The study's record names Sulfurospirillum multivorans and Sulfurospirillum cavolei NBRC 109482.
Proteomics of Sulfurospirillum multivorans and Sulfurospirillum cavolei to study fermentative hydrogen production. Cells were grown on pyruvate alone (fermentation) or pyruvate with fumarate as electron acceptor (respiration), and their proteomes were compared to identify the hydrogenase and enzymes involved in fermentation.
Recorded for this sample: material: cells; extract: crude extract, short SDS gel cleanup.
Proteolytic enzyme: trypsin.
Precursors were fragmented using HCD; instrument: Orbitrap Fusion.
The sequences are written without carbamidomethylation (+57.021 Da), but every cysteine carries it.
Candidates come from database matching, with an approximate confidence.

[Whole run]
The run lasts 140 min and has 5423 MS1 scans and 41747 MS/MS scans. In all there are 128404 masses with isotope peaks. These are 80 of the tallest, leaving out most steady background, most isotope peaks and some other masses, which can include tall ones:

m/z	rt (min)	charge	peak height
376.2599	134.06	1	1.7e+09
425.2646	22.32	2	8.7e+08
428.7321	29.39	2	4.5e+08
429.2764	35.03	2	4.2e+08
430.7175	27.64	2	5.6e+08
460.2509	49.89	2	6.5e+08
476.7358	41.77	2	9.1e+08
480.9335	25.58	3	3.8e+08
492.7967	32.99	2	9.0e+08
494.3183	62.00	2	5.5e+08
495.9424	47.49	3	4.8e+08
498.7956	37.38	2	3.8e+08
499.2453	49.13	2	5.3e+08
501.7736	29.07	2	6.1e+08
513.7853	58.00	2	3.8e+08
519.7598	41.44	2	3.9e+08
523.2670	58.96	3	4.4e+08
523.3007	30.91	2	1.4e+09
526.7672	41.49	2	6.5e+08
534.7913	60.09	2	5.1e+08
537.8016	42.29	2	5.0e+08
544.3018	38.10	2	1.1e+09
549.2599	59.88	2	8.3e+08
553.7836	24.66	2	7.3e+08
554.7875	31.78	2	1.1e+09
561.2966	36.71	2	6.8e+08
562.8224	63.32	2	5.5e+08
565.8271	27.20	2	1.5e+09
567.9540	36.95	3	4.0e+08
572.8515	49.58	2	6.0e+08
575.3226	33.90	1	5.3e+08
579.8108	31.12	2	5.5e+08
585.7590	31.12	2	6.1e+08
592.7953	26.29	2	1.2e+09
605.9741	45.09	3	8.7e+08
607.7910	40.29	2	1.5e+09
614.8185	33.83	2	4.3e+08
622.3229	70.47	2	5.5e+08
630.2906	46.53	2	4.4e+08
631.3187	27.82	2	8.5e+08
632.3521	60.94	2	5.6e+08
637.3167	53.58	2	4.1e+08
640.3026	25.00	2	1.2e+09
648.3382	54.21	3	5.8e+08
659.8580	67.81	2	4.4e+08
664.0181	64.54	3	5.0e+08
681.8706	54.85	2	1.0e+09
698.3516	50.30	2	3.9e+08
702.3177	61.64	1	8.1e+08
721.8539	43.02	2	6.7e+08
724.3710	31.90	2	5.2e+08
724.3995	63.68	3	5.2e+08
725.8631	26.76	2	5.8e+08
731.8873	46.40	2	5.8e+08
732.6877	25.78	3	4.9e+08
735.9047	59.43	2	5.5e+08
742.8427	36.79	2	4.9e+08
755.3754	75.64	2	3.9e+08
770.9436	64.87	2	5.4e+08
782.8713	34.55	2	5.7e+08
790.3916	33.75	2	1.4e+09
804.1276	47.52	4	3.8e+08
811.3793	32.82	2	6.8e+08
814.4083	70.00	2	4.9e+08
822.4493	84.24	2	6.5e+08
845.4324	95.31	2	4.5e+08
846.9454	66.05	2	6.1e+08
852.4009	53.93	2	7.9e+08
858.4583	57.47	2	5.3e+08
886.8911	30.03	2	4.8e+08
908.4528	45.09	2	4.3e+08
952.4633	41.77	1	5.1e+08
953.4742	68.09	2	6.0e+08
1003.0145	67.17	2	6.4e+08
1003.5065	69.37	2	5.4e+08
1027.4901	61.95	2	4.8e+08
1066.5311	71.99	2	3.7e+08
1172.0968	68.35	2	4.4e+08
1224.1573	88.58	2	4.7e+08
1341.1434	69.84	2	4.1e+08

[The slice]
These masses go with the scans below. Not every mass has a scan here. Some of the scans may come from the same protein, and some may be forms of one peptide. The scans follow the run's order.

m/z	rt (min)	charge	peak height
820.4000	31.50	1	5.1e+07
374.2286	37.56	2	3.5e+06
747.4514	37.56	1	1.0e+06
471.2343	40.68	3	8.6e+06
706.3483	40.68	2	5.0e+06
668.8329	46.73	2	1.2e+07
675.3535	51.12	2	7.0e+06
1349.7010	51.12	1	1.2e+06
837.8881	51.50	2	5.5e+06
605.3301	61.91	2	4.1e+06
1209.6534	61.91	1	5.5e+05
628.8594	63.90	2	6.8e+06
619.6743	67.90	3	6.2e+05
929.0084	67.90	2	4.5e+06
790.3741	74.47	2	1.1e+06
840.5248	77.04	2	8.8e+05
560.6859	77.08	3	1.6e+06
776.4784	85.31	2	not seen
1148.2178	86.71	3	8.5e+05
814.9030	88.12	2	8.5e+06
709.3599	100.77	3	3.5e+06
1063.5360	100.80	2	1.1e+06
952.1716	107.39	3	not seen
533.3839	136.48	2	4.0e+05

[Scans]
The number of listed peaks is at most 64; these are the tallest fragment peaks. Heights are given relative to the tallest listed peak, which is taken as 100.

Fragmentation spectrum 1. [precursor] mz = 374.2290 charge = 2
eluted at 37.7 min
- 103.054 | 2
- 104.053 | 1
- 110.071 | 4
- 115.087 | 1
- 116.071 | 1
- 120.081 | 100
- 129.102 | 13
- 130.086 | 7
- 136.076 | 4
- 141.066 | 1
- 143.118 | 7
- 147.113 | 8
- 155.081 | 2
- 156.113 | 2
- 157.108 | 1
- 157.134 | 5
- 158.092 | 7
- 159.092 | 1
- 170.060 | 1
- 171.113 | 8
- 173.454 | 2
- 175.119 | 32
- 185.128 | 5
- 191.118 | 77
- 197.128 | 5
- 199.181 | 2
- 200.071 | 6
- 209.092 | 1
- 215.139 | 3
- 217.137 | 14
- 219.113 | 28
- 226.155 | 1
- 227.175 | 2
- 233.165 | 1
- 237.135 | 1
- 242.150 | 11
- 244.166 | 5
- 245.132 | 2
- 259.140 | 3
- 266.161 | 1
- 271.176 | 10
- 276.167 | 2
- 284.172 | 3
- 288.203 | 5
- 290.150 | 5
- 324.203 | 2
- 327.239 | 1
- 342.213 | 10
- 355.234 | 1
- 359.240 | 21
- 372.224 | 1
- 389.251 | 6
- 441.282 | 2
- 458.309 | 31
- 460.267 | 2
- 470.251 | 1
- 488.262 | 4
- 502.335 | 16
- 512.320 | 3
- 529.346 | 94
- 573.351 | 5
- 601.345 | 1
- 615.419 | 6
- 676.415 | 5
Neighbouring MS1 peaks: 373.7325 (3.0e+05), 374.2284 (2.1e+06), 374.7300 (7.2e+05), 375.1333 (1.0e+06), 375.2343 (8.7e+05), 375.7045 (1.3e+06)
Rank 1: AFAVALR [0.99]
Ions assigned:
  120.081 imm F
  143.118 int. AV-CO
  157.108 y1-H2O
  157.134 int. AL-CO
  158.092 y1-NH3
  171.113 int. AV
  175.119 y1
  185.128 int. AL
  191.118 a2
  219.113 b2
  242.150 int. AVA
  271.176 y2-NH3
  288.203 y2
  290.150 b3
  342.213 y3-NH3
  355.234 int. AVAL
  359.240 y3
  441.282 y4-NH3
  458.309 y4
  512.320 y5-NH3
  529.346 y5
  676.415 y6

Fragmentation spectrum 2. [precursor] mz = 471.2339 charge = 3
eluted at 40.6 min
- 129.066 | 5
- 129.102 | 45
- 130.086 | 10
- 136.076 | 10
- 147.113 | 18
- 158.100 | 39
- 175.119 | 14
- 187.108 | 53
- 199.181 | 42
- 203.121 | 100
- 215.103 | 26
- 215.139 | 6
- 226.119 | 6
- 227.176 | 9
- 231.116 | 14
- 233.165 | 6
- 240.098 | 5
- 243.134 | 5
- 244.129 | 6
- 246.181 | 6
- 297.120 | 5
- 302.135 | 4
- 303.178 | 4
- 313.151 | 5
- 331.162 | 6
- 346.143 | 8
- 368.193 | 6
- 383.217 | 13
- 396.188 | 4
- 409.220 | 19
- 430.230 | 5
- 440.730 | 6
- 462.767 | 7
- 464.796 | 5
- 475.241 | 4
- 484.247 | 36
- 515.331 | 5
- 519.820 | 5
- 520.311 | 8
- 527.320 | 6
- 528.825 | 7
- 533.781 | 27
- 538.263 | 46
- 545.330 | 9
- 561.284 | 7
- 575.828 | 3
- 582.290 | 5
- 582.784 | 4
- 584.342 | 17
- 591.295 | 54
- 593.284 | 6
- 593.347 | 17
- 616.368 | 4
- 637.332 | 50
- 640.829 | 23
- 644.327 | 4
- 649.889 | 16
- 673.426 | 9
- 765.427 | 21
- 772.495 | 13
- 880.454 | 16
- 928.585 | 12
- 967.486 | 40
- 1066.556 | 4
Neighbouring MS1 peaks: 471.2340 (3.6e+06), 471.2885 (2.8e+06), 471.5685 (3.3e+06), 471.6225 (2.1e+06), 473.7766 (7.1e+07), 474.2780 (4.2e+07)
Rank 1: MVDVSDKVESFR [0.99]
Ions assigned:
  175.119 y1
  187.108 int. VS
  203.121 a2
  215.103 int. VD
  231.116 b2
  244.129 int. DK
  302.135 int. DVS
  313.151 int. SDK-H2O
  331.162 int. SDK
  346.143 b3
  383.217 y6++
  409.220 y3
  430.230 int. VSDK
  440.730 y7++
  475.241 y8-H2O++
  484.247 y8++
  533.781 y9++
  538.263 y4
  582.290 y10-H2O++
  582.784 y10-NH3++
  591.295 y10++
  637.332 y5
  640.829 y11++
  765.427 y6
  880.454 y7
  967.486 y8
  1066.556 y9

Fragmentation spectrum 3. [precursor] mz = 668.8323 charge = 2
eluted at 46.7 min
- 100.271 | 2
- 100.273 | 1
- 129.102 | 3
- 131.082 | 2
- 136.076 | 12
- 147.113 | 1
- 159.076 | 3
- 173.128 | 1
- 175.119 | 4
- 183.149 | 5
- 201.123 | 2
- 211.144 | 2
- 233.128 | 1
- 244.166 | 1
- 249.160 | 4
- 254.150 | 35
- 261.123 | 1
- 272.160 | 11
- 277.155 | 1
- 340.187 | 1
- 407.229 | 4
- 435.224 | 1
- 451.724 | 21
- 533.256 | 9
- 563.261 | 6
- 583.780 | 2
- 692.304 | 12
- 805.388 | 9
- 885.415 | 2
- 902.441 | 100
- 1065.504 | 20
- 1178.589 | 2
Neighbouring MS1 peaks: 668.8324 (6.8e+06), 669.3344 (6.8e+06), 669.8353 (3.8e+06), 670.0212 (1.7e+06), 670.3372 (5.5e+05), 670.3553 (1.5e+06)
Rank 1: ASIYPIECVER [0.99]
Ions assigned:
  131.082 a2
  136.076 imm Y
  159.076 b2
  173.128 int. SI-CO
  175.119 y1
  183.149 int. PI-CO
  201.123 int. SI
  211.144 int. PI
  233.128 int. YP-CO
  244.166 a3
  249.160 int. IY-CO
  254.150 b3-H2O
  261.123 int. YP
  272.160 b3
  277.155 int. IY
  340.187 int. PIE
  407.229 a4
  435.224 b4
  451.724 y7++
  533.256 y8++
  563.261 y4
  692.304 y5
  805.388 y6
  885.415 y7-NH3
  902.441 y7
  1065.504 y8
  1178.589 y9

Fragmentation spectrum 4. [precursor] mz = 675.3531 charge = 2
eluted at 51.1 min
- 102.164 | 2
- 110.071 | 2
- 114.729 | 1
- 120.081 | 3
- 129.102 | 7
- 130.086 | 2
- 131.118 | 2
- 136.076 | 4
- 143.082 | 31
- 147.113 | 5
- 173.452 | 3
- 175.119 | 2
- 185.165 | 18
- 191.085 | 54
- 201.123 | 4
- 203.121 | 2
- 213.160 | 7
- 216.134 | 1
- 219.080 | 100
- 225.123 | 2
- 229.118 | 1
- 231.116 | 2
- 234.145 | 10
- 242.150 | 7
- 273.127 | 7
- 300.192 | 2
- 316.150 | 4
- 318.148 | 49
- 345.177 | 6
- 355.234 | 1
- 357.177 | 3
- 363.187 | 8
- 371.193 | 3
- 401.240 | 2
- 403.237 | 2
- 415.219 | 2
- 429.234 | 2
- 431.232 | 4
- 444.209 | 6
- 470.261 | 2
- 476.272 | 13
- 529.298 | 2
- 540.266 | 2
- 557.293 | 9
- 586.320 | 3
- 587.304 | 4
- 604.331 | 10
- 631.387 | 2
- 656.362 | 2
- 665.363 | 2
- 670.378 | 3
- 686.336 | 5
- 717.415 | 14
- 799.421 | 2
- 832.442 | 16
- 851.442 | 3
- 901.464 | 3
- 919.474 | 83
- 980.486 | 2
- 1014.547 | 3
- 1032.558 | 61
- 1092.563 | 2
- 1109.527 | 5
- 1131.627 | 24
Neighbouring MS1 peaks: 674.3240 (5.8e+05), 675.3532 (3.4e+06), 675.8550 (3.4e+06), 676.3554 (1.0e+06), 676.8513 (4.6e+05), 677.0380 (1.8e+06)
Rank 1: SMVISDIQLESK [0.99]
Ions assigned:
  129.102 y1-H2O
  130.086 y1-NH3
  147.113 y1
  185.165 int. VI-CO
  191.085 a2
  201.123 int. IS
  203.121 int. MV-CO
  213.160 int. VI
  216.134 y2-H2O
  219.080 b2
  229.118 int. DI
  231.116 int. MV
  234.145 y2
  242.150 int. IQ
  300.192 int. VIS
  316.150 int. ISD
  318.148 b3
  345.177 y3-H2O
  355.234 int. IQL
  357.177 int. DIQ
  363.187 y3
  371.193 int. QLE
  403.237 a4
  415.219 int. VISD
  429.234 int. ISDI
  431.232 b4
  444.209 int. SDIQ
  470.261 int. DIQL
  476.272 y4
  586.320 y5-H2O
  587.304 y5-NH3
  604.331 y5
  717.415 y6
  832.442 y7
  901.464 y8-H2O
  919.474 y8
  1014.547 y9-H2O
  1032.558 y9
  1131.627 y10

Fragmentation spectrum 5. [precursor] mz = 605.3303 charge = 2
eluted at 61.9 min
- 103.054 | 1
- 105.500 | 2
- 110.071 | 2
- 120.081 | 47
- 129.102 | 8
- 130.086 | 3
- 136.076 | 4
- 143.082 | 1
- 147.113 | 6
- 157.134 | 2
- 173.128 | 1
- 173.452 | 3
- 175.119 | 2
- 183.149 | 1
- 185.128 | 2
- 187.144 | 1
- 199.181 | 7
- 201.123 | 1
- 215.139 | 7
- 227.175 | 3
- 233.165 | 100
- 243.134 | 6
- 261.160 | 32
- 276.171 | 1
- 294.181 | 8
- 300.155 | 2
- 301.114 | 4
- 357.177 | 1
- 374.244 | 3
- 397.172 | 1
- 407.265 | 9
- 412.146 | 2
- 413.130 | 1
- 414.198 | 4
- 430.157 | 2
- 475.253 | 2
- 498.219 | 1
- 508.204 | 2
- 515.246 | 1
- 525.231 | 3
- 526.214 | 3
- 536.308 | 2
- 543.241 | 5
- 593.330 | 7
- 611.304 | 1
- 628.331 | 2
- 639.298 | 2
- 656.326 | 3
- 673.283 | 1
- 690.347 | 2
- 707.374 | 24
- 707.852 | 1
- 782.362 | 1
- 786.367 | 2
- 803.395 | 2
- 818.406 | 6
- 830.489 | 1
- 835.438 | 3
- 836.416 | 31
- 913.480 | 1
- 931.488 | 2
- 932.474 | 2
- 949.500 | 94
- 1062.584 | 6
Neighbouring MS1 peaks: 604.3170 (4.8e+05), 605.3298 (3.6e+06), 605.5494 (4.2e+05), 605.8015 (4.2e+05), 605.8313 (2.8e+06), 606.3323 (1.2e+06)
Rank 1: FILENGELFK [0.99]
Ions assigned:
  120.081 imm F
  129.102 y1-H2O
  130.086 y1-NH3
  147.113 y1
  199.181 int. IL-CO
  215.139 int. LE-CO
  227.175 int. IL
  233.165 a2
  243.134 int. LE
  261.160 b2
  276.171 y2-H2O
  294.181 y2
  300.155 int. GEL
  301.114 int. ENG
  357.177 int. LEN
  374.244 b3
  407.265 y3
  414.198 int. LENG
  430.157 int. ENGE
  475.253 y8++
  536.308 y4
  593.330 y5
  690.347 y6-NH3
  707.374 y6
  786.367 b7-NH3
  803.395 b7
  818.406 y7-H2O
  836.416 y7
  931.488 y8-H2O
  932.474 y8-NH3
  949.500 y8
  1062.584 y9

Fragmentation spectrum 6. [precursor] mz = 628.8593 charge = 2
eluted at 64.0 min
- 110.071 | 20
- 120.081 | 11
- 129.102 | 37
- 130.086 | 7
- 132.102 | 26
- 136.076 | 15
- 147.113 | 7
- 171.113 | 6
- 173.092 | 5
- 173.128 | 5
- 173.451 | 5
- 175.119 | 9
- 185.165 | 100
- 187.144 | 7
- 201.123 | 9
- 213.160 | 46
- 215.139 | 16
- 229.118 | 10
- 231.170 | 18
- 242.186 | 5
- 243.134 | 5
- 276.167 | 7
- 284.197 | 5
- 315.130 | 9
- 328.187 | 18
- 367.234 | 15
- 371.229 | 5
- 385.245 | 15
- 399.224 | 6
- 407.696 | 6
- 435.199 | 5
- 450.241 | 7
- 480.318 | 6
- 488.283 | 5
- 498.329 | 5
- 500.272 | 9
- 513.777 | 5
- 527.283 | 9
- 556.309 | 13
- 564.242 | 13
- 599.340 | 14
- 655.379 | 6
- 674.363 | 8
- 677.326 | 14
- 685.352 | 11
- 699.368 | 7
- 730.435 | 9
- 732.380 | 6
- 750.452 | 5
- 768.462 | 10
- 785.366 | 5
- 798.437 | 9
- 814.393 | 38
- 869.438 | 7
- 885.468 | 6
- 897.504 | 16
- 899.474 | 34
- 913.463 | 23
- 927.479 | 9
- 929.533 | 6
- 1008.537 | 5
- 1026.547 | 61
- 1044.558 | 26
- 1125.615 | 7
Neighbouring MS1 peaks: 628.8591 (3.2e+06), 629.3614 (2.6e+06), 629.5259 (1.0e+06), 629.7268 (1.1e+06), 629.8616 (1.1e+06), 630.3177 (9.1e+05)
Rank 1: VLDAQKLEEVL [0.99]
Ions assigned:
  132.102 y1
  185.165 a2
  201.123 int. LD-CO
  213.160 b2
  215.139 int. LE-CO
  229.118 int. LD
  231.170 y2
  242.186 int. KL
  243.134 int. LE
  315.130 int. DAQ
  328.187 b3
  371.229 a4
  399.224 b4
  500.272 int. KLEE
  513.777 b9++
  527.283 b5
  655.379 b6
  730.435 y6
  750.452 b7-H2O
  768.462 b7
  897.504 b8
  929.533 y8
  1008.537 b9-H2O
  1026.547 b9
  1044.558 y9
  1125.615 b10
Likely also present: RYDEIHPLKYEDSNEILKPQWAIER (5+), giving y1 175.119, b3 435.199, y4 488.283, b4 564.242, y5 674.363, b5 677.326, y7 899.474

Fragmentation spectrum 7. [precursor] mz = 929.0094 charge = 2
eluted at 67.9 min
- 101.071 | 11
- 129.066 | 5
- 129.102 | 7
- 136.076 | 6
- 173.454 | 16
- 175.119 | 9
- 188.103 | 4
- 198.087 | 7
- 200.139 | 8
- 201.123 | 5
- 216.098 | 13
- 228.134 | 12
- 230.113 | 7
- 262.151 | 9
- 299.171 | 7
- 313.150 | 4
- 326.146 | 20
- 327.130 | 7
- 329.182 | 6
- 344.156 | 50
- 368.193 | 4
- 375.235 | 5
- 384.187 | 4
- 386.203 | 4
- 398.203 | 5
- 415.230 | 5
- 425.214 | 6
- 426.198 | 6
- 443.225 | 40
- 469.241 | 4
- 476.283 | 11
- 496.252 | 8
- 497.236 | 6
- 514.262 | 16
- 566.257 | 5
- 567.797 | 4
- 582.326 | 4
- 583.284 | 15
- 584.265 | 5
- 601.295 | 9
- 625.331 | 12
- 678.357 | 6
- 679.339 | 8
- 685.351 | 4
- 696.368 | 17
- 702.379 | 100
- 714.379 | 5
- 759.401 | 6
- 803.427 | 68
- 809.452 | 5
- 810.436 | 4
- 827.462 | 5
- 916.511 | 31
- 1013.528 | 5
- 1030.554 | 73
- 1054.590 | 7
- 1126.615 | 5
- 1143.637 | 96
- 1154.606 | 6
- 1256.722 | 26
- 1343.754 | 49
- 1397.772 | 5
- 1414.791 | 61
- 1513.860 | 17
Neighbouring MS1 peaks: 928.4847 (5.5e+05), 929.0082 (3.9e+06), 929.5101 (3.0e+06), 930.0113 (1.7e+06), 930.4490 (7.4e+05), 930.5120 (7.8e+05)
Rank 1: NTQVASILNLTPETLSR [0.99]
Ions assigned:
  101.071 imm Q
  175.119 y1
  188.103 a2
  198.087 b2-H2O
  200.139 int. QV-CO
  201.123 int. SI
  216.098 b2
  228.134 int. QV
  230.113 int. TQ
  262.151 y2
  299.171 int. QVA
  326.146 b3-H2O
  327.130 b3-NH3
  329.182 int. TQV
  344.156 b3
  375.235 y3
  386.203 int. QVAS
  415.230 a4
  425.214 b4-H2O
  426.198 b4-NH3
  443.225 b4
  476.283 y4
  496.252 b5-H2O
  497.236 b5-NH3
  514.262 b5
  583.284 b6-H2O
  584.265 b6-NH3
  601.295 b6
  685.351 y6-NH3
  696.368 b7-H2O
  702.379 y6
  714.379 b7
  803.427 y7
  809.452 b8-H2O
  810.436 b8-NH3
  827.462 b8
  916.511 y8
  1013.528 y9-NH3
  1030.554 y9
  1054.590 b10
  1126.615 y10-NH3
  1143.637 y10
  1256.722 y11
  1343.754 y12
  1397.772 y13-NH3
  1414.791 y13
  1513.860 y14

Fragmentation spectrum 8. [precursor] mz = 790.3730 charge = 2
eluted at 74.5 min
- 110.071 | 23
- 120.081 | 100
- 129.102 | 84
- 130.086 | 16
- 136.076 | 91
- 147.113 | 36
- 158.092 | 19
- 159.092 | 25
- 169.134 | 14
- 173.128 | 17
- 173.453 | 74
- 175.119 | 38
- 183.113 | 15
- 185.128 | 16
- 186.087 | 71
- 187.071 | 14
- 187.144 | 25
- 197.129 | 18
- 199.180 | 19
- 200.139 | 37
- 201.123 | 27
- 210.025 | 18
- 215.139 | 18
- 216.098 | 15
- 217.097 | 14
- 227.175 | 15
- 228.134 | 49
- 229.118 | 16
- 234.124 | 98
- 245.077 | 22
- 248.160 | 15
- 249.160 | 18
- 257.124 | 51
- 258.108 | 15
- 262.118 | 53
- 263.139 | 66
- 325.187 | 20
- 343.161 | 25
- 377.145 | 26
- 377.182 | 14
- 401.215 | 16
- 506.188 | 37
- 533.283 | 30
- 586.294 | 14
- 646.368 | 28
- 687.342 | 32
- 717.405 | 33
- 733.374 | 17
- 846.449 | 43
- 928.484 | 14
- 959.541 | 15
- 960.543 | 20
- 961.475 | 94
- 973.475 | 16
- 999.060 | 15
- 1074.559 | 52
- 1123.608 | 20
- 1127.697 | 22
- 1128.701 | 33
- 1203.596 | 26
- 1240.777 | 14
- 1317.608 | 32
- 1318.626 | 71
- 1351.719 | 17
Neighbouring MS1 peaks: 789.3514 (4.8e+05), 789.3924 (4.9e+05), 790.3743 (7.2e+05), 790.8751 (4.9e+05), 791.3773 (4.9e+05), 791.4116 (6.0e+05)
Rank 1: NFDEIDEALRNPF [0.99]
Ions assigned:
  120.081 imm F
  234.124 a2
  262.118 b2
  263.139 y2
  377.145 b3
  377.182 y3
  506.188 b4
  533.283 y4
  646.368 y5
  717.405 y6
  846.449 y7
  961.475 y8
  1074.559 y9
  1203.596 y10
  1317.608 b11
  1318.626 y11

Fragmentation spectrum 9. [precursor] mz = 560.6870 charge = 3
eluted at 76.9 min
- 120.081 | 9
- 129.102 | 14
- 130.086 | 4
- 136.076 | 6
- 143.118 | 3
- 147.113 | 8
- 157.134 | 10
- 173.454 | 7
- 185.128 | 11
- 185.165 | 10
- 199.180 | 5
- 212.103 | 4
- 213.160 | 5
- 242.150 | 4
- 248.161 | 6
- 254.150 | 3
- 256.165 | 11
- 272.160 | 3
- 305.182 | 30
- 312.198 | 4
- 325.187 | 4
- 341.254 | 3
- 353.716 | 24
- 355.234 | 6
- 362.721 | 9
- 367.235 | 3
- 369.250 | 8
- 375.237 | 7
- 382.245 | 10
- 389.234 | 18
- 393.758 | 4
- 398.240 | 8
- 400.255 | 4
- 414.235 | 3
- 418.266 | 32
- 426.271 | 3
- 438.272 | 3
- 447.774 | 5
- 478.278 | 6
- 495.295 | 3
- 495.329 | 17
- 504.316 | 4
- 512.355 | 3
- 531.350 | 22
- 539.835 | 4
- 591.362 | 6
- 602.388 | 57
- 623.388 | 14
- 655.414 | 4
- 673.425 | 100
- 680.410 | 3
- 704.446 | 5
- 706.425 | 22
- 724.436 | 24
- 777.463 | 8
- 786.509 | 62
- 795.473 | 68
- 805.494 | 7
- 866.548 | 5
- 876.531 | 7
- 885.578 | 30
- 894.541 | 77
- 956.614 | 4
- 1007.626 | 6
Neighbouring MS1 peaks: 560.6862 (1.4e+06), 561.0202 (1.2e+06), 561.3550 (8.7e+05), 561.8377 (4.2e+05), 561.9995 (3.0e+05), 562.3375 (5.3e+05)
Rank 1: KGPVLQTAVIAAILGTK [0.99]
Ions assigned:
  129.102 y1-H2O
  130.086 y1-NH3
  147.113 y1
  157.134 int. IA-CO
  185.128 int. IA
  185.165 int. VL-CO
  213.160 int. VL
  242.150 int. LQ
  248.161 y2
  254.150 int. GPV
  256.165 int. IAA
  272.160 int. TAV
  305.182 y3
  312.198 b6++
  353.716 b7-H2O++
  355.234 int. AVIA
  362.721 b7++
  367.235 int. GPVL
  369.250 int. IAAI
  382.245 b4
  389.234 b8-H2O++
  393.758 y8++
  398.240 b8++
  400.255 y4-H2O
  414.235 int. LQTA
  418.266 y4
  438.272 int. PVLQ
  447.774 b9++
  495.329 b5
  504.316 b10++
  531.350 y5
  539.835 b11++
  602.388 y6
  623.388 b6
  655.414 y7-H2O
  673.425 y7
  706.425 b7-H2O
  724.436 b7
  777.463 b8-H2O
  786.509 y8
  795.473 b8
  866.548 a9
  876.531 b9-H2O
  885.578 y9
  894.541 b9
  956.614 y10
  1007.626 b10

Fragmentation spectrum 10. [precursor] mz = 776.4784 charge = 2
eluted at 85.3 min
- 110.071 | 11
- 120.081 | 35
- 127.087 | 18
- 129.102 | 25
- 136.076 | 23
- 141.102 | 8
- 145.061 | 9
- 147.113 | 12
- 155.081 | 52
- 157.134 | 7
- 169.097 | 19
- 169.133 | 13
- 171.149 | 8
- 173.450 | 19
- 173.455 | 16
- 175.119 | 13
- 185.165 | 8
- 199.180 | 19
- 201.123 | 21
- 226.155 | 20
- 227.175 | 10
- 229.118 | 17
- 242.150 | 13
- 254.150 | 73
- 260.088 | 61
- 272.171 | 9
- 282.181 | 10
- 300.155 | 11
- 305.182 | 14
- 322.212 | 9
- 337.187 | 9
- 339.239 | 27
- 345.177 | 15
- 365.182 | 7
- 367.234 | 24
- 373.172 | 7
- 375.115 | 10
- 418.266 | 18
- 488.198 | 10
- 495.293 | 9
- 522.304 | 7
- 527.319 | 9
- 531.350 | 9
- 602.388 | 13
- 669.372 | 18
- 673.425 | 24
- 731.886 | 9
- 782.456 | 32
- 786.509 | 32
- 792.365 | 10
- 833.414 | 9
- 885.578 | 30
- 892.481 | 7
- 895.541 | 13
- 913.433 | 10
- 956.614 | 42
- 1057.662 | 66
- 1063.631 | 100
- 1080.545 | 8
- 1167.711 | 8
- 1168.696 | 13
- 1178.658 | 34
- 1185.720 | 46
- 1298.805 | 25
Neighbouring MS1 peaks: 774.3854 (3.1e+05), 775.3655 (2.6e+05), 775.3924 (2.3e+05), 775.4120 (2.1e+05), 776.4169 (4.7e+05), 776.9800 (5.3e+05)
Relative to scan 9, this peptide measures about 128.10 Da lighter. Recurring here: scan 9's y3, y4, y5, y6, y7, y8, y9 and y10. Shifted by that mass: scan 9's b4 to 254.150 (b3 here), b5 to 367.234 (b4 here), b6 to 495.293 (b5 here).
Rank 1: GPVLQTAVIAAILGTK [0.99]
Ions assigned:
  127.087 a2
  129.102 y1-H2O
  147.113 y1
  155.081 b2
  199.180 int. IL-CO
  226.155 a3
  227.175 int. IL
  242.150 int. LQ
  254.150 b3
  305.182 y3
  339.239 a4
  367.234 b4
  418.266 y4
  495.293 b5
  531.350 y5
  602.388 y6
  673.425 y7
  786.509 y8
  885.578 y9
  956.614 y10
  1057.662 y11
  1167.711 y12-H2O
  1168.696 y12-NH3
  1185.720 y12
  1298.805 y13
Likely also present: SGDIDPAILFYLAR (2+), giving b2 145.061, y1 175.119, b3 260.088, b4 373.172, b5 488.198, y4 522.304, y5 669.372, y6 782.456, y7 895.541, y9 1063.631, y10 1178.658

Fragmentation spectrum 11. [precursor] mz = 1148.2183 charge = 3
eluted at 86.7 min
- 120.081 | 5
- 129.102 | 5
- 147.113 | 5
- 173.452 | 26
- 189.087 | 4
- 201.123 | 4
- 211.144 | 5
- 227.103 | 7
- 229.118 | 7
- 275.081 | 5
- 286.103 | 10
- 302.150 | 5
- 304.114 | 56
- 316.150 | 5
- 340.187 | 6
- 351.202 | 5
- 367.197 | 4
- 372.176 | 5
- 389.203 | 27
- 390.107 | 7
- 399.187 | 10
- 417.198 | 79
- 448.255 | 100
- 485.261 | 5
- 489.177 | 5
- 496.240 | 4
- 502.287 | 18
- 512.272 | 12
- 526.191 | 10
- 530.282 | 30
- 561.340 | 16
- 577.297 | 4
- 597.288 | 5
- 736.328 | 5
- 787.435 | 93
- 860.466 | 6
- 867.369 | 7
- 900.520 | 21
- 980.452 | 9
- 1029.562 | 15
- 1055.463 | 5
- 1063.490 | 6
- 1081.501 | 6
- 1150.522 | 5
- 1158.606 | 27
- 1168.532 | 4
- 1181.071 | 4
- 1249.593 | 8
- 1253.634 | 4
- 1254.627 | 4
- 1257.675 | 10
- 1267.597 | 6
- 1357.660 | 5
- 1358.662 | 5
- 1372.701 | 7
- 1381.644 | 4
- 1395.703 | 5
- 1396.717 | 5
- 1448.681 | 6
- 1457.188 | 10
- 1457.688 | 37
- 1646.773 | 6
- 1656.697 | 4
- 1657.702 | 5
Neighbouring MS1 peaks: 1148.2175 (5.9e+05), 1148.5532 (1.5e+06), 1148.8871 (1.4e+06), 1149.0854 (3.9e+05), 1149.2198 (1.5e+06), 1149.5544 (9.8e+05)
Rank 1: TSDLIPMCHPLMLTSVNCDVEELPELPGFK [0.99]
Ions assigned:
  120.081 imm F
  129.102 y1-H2O
  147.113 y1
  189.087 b2
  201.123 int. DL-CO
  211.144 int. IP
  227.103 int. PE
  229.118 int. DL
  275.081 int. NC
  286.103 b3-H2O
  302.150 int. PGF
  304.114 b3
  316.150 int. SDL
  340.187 int. ELP
  351.202 y3
  372.176 int. EEL
  389.203 a4
  390.107 int. NCD
  399.187 b4-H2O
  417.198 b4
  448.255 y4
  489.177 int. VNCD
  502.287 a5
  512.272 b5-H2O
  526.191 int. PMCH
  530.282 b5
  561.340 y5
  736.328 int. PMCHPL
  787.435 y7
  900.520 y8
  1029.562 y9
  1055.463 b9
  1158.606 y10
  1257.675 y11
  1372.701 y12
  1448.681 y25-NH3++
  1457.188 y25++
  1646.773 y14

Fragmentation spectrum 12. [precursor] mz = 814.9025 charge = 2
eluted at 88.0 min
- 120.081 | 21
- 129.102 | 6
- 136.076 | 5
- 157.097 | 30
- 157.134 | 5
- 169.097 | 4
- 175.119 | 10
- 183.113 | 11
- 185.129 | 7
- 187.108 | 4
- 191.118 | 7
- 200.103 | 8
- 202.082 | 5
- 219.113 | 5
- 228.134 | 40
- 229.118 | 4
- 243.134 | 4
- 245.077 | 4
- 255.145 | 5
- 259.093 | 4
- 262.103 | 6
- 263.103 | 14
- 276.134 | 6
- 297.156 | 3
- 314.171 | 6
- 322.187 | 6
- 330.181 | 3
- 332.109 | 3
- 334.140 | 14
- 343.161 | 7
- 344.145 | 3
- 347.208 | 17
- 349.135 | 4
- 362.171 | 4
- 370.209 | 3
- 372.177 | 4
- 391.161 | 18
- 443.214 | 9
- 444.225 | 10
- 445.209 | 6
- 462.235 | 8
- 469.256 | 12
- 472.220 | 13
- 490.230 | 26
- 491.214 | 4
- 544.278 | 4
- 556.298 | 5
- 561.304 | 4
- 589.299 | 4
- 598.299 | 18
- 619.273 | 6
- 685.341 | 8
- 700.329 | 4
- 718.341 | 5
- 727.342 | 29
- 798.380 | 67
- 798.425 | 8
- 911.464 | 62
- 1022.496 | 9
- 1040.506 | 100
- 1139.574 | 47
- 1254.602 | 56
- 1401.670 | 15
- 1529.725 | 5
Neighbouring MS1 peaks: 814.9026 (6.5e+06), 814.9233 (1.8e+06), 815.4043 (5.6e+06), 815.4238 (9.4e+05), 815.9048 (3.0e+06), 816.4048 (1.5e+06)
Rank 1: VGAFDVELAEEFFR [0.99]
Ions assigned:
  120.081 imm F
  129.102 a2
  157.097 b2
  175.119 y1
  191.118 int. AF-CO
  219.113 int. AF
  228.134 b3
  229.118 int. VE
  243.134 int. EL
  259.093 int. EE
  263.103 int. FD
  276.134 int. GAF
  322.187 y2
  334.140 int. AFD
  344.145 int. DVE
  362.171 int. FDV
  391.161 int. GAFD
  462.235 a5
  469.256 y3
  472.220 b5-H2O
  490.230 b5
  491.214 int. FDVE
  561.304 a6
  589.299 b6
  598.299 y4
  700.329 b7-H2O
  718.341 b7
  727.342 y5
  798.380 y6
  911.464 y7
  1022.496 y8-H2O
  1040.506 y8
  1139.574 y9
  1254.602 y10
  1401.670 y11
  1529.725 y13
Likely also present: ALEEIELLQQLSNE (2+), giving b2 185.129, y2 262.103, b3 314.171, y3 349.135, b4 443.214, b5 556.298, b6 685.341, b7 798.425

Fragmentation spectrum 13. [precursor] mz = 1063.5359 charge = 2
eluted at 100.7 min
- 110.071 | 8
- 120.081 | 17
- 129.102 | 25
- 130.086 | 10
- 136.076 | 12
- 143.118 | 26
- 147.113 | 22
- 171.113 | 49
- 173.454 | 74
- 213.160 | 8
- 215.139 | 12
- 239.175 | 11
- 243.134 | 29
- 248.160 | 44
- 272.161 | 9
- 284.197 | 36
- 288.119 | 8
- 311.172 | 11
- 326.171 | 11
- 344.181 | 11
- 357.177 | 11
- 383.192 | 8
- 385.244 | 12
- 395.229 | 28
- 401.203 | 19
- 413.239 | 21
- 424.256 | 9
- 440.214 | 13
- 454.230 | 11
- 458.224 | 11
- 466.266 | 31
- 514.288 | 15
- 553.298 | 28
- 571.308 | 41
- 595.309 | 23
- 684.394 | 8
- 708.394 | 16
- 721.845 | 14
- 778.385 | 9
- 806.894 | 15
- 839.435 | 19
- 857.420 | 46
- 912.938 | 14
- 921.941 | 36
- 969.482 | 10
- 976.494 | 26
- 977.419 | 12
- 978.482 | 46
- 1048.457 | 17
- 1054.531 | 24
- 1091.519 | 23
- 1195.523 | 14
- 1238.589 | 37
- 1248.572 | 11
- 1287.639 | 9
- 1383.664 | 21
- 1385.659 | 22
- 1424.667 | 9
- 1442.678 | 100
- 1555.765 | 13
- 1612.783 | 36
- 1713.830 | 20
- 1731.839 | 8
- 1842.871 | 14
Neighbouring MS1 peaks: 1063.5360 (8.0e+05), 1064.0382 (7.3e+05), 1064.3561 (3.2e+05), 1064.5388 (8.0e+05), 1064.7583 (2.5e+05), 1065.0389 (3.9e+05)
Rank 1: AVIETGIGFFDHMLEAFTK [0.99]
Ions assigned:
  110.071 imm H
  120.081 imm F
  129.102 y1-H2O
  130.086 y1-NH3
  143.118 a2
  147.113 y1
  171.113 b2
  213.160 int. VI
  215.139 int. IE-CO
  243.134 int. IE
  248.160 y2
  272.161 int. TGI
  284.197 b3
  288.119 int. ETG
  326.171 int. IET-H2O
  344.181 int. IET
  385.244 a4
  395.229 y3
  401.203 int. IETG
  413.239 b4
  466.266 y4
  514.288 b5
  553.298 b6-H2O
  571.308 b6
  595.309 y5
  684.394 b7
  708.394 y6
  721.845 y12++
  778.385 y13++
  806.894 y14++
  839.435 y7
  857.420 y15++
  912.938 y16-H2O++
  921.941 y16++
  969.482 y17-H2O++
  976.494 y8
  978.482 y17++
  1054.531 prec-H2O++
  1091.519 y9
  1238.589 y10
  1287.639 b12
  1385.659 y11
  1424.667 y12-H2O
  1442.678 y12
  1555.765 y13
  1612.783 y14
  1713.830 y15
  1731.839 b16
  1842.871 y16

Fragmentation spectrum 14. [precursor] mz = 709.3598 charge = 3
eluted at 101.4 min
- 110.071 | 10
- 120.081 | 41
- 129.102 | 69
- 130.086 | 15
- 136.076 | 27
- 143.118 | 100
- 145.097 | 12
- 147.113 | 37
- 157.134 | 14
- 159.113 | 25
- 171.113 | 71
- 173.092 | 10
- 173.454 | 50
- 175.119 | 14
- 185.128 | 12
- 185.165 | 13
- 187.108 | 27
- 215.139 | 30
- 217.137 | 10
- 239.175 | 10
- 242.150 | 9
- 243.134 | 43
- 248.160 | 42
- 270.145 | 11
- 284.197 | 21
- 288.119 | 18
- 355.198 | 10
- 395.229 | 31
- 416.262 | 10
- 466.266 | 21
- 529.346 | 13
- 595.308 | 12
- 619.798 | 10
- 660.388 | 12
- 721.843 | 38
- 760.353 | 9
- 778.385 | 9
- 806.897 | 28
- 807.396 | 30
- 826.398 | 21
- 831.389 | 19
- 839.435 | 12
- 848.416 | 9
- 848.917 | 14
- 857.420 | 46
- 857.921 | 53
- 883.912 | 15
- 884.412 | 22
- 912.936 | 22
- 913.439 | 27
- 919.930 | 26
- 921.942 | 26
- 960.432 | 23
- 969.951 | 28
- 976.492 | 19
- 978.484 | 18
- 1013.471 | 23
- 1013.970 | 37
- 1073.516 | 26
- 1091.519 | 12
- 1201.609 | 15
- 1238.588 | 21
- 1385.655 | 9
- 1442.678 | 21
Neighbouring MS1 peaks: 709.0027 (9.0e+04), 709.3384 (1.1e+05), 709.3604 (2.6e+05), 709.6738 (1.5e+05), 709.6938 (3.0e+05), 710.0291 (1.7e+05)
Same neutral mass as scan 13, in a different charge state. Recurring here: that scan's y11, y12, y12++, y13++, y14++, y15++, y16++ and y17++.
Rank 1: AVIETGIGFFDHMLEAFTK [0.99]
Ions assigned:
  110.071 imm H
  120.081 imm F
  129.102 y1-H2O
  130.086 y1-NH3
  143.118 a2
  147.113 y1
  171.113 b2
  215.139 int. IE-CO
  243.134 int. IE
  248.160 y2
  284.197 b3
  288.119 int. ETG
  395.229 y3
  466.266 y4
  595.308 y5
  619.798 y10++
  721.843 y12++
  778.385 y13++
  806.897 y14++
  807.396 y14++ M+1
  839.435 y7
  848.416 y15-H2O++
  848.917 y15-H2O++ M+1
  857.420 y15++
  857.921 y15++ M+1
  912.936 y16-H2O++
  913.439 y16-H2O++ M+1
  921.942 y16++
  976.492 y8
  978.484 y17++
  1073.516 y9-H2O
  1091.519 y9
  1238.588 y10
  1385.655 y11
  1442.678 y12
Likely also present: VSTADTDAYKIEASYDFTK (3+), giving b2 187.108, y6 760.353, y7 831.389, y8 960.432, y10 1201.609

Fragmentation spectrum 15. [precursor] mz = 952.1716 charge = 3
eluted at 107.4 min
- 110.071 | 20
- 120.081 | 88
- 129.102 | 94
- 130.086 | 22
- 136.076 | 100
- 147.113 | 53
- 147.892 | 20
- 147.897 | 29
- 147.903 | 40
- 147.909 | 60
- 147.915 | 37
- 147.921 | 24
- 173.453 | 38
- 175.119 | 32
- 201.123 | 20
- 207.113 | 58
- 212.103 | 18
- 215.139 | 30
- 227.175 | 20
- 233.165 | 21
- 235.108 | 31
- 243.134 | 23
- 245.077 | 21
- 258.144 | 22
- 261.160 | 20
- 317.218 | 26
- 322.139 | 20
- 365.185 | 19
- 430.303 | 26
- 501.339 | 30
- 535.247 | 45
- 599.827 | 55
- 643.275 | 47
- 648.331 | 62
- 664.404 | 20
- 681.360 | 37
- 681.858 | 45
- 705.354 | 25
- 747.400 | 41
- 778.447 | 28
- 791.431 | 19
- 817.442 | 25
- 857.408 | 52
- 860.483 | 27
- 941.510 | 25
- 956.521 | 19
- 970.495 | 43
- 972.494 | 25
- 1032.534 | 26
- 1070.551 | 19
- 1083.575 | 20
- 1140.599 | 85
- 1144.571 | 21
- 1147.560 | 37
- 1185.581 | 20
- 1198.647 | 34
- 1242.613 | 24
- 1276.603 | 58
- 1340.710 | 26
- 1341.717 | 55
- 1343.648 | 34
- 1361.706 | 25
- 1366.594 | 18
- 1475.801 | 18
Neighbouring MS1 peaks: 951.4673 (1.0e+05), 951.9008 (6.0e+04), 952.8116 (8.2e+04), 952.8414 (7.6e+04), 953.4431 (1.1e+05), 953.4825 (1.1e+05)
Rank 1: LKGQTGVEMEALTGVSIGLLTIYDMSK [0.85]
Ions assigned:
  129.102 y1-H2O
  130.086 y1-NH3
  136.076 imm Y
  147.113 y1
  258.144 int. TGV
  322.139 y5++
  365.185 y3
  643.275 y5
  857.408 y7
  970.495 y8
  1083.575 y9
  1140.599 y10
  1144.571 b11
  1340.710 y12
Likely also present: SFSIKVEGNCDEFGTDEYNYALGLK (3+), giving b2 235.108, y3 317.218, y4 430.303, y5 501.339, y6 664.404, y7 778.447, b7 791.431, y8 941.510, y9 1070.551, y10 1185.581, y12 1343.648, b12 1366.594

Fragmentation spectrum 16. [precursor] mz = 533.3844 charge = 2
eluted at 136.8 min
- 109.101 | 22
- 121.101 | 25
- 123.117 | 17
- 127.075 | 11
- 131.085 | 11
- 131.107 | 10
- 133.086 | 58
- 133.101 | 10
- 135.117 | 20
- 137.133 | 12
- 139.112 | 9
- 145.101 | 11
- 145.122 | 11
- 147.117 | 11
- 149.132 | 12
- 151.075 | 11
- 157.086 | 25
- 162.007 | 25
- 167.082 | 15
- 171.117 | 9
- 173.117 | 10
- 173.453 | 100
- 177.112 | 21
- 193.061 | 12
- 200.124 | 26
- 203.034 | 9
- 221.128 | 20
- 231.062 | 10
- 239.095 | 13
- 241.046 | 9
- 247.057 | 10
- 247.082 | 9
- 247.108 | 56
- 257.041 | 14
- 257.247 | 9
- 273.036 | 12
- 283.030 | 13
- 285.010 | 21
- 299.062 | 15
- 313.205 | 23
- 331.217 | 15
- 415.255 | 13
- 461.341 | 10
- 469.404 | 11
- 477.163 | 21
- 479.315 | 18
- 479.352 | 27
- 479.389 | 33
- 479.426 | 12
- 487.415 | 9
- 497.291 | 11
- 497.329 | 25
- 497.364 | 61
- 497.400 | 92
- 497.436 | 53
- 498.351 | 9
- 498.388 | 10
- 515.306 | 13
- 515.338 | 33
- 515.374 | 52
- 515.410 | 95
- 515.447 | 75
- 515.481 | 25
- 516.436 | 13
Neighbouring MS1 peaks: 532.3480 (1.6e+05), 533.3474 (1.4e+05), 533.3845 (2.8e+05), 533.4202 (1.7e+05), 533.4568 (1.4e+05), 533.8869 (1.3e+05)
Rank 1: no reliable match

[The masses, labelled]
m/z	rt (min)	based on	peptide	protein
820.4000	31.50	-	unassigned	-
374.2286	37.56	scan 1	AFAVALR	hisB
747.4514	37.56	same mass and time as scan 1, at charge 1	AFAVALR	hisB
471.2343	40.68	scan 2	MVDVSDKVESFR	moaC
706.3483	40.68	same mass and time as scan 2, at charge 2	MVDVSDKVESFR	moaC
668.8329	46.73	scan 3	ASIYPIECVER	hisB
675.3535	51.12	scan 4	SMVISDIQLESK	moaC
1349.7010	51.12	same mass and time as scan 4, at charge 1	SMVISDIQLESK	moaC
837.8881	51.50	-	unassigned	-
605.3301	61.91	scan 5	FILENGELFK	Transcriptional regulator (A0AA86AK14)
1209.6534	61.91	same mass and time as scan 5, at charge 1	FILENGELFK	Transcriptional regulator (A0AA86AK14)
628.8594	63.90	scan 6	VLDAQKLEEVL	Transcriptional regulator (A0AA86AK14)
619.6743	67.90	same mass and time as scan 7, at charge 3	NTQVASILNLTPETLSR	Transcriptional regulator (A0AA86AK14)
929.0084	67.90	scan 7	NTQVASILNLTPETLSR	Transcriptional regulator (A0AA86AK14)
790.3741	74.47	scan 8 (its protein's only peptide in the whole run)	NFDEIDEALRNPF	Sir2-like protein (A0AA86AJS7) (rests on one peptide)
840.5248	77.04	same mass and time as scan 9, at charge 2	KGPVLQTAVIAAILGTK	moaC
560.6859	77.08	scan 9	KGPVLQTAVIAAILGTK	moaC
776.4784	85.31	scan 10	GPVLQTAVIAAILGTK	moaC
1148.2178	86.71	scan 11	TSDLIPMCHPLMLTSVNCDVEELPELPGFK	moaC
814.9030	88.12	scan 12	VGAFDVELAEEFFR	hisB
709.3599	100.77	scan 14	AVIETGIGFFDHMLEAFTK	hisB
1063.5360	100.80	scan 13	AVIETGIGFFDHMLEAFTK	hisB
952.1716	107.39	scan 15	LKGQTGVEMEALTGVSIGLLTIYDMSK	moaC
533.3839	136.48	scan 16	unassigned	-

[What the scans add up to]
- Scans 1, 3, 12, 13 and 14: 4 peptides of Imidazoleglycerol-phosphate dehydratase (hisB, A0AA86DZ71). These scans cover residues 25-43, 78-88, 123-136 and 166-172 of its 190 residues.
- Scans 2, 4, 9, 10, 11 and 15: 6 peptides of Cyclic pyranopterin monophosphate synthase (moaC, A0AA86DZJ4). These scans cover residues 14-25, 50-66, 68-97, 104-130 and 135-146 of its 159 residues.
- Scans 5, 6 and 7: 3 peptides of Transcriptional regulator (SMUL_0888, A0AA86AK14). These scans cover residues 152-161, 165-181 and 202-212 of its 212 residues.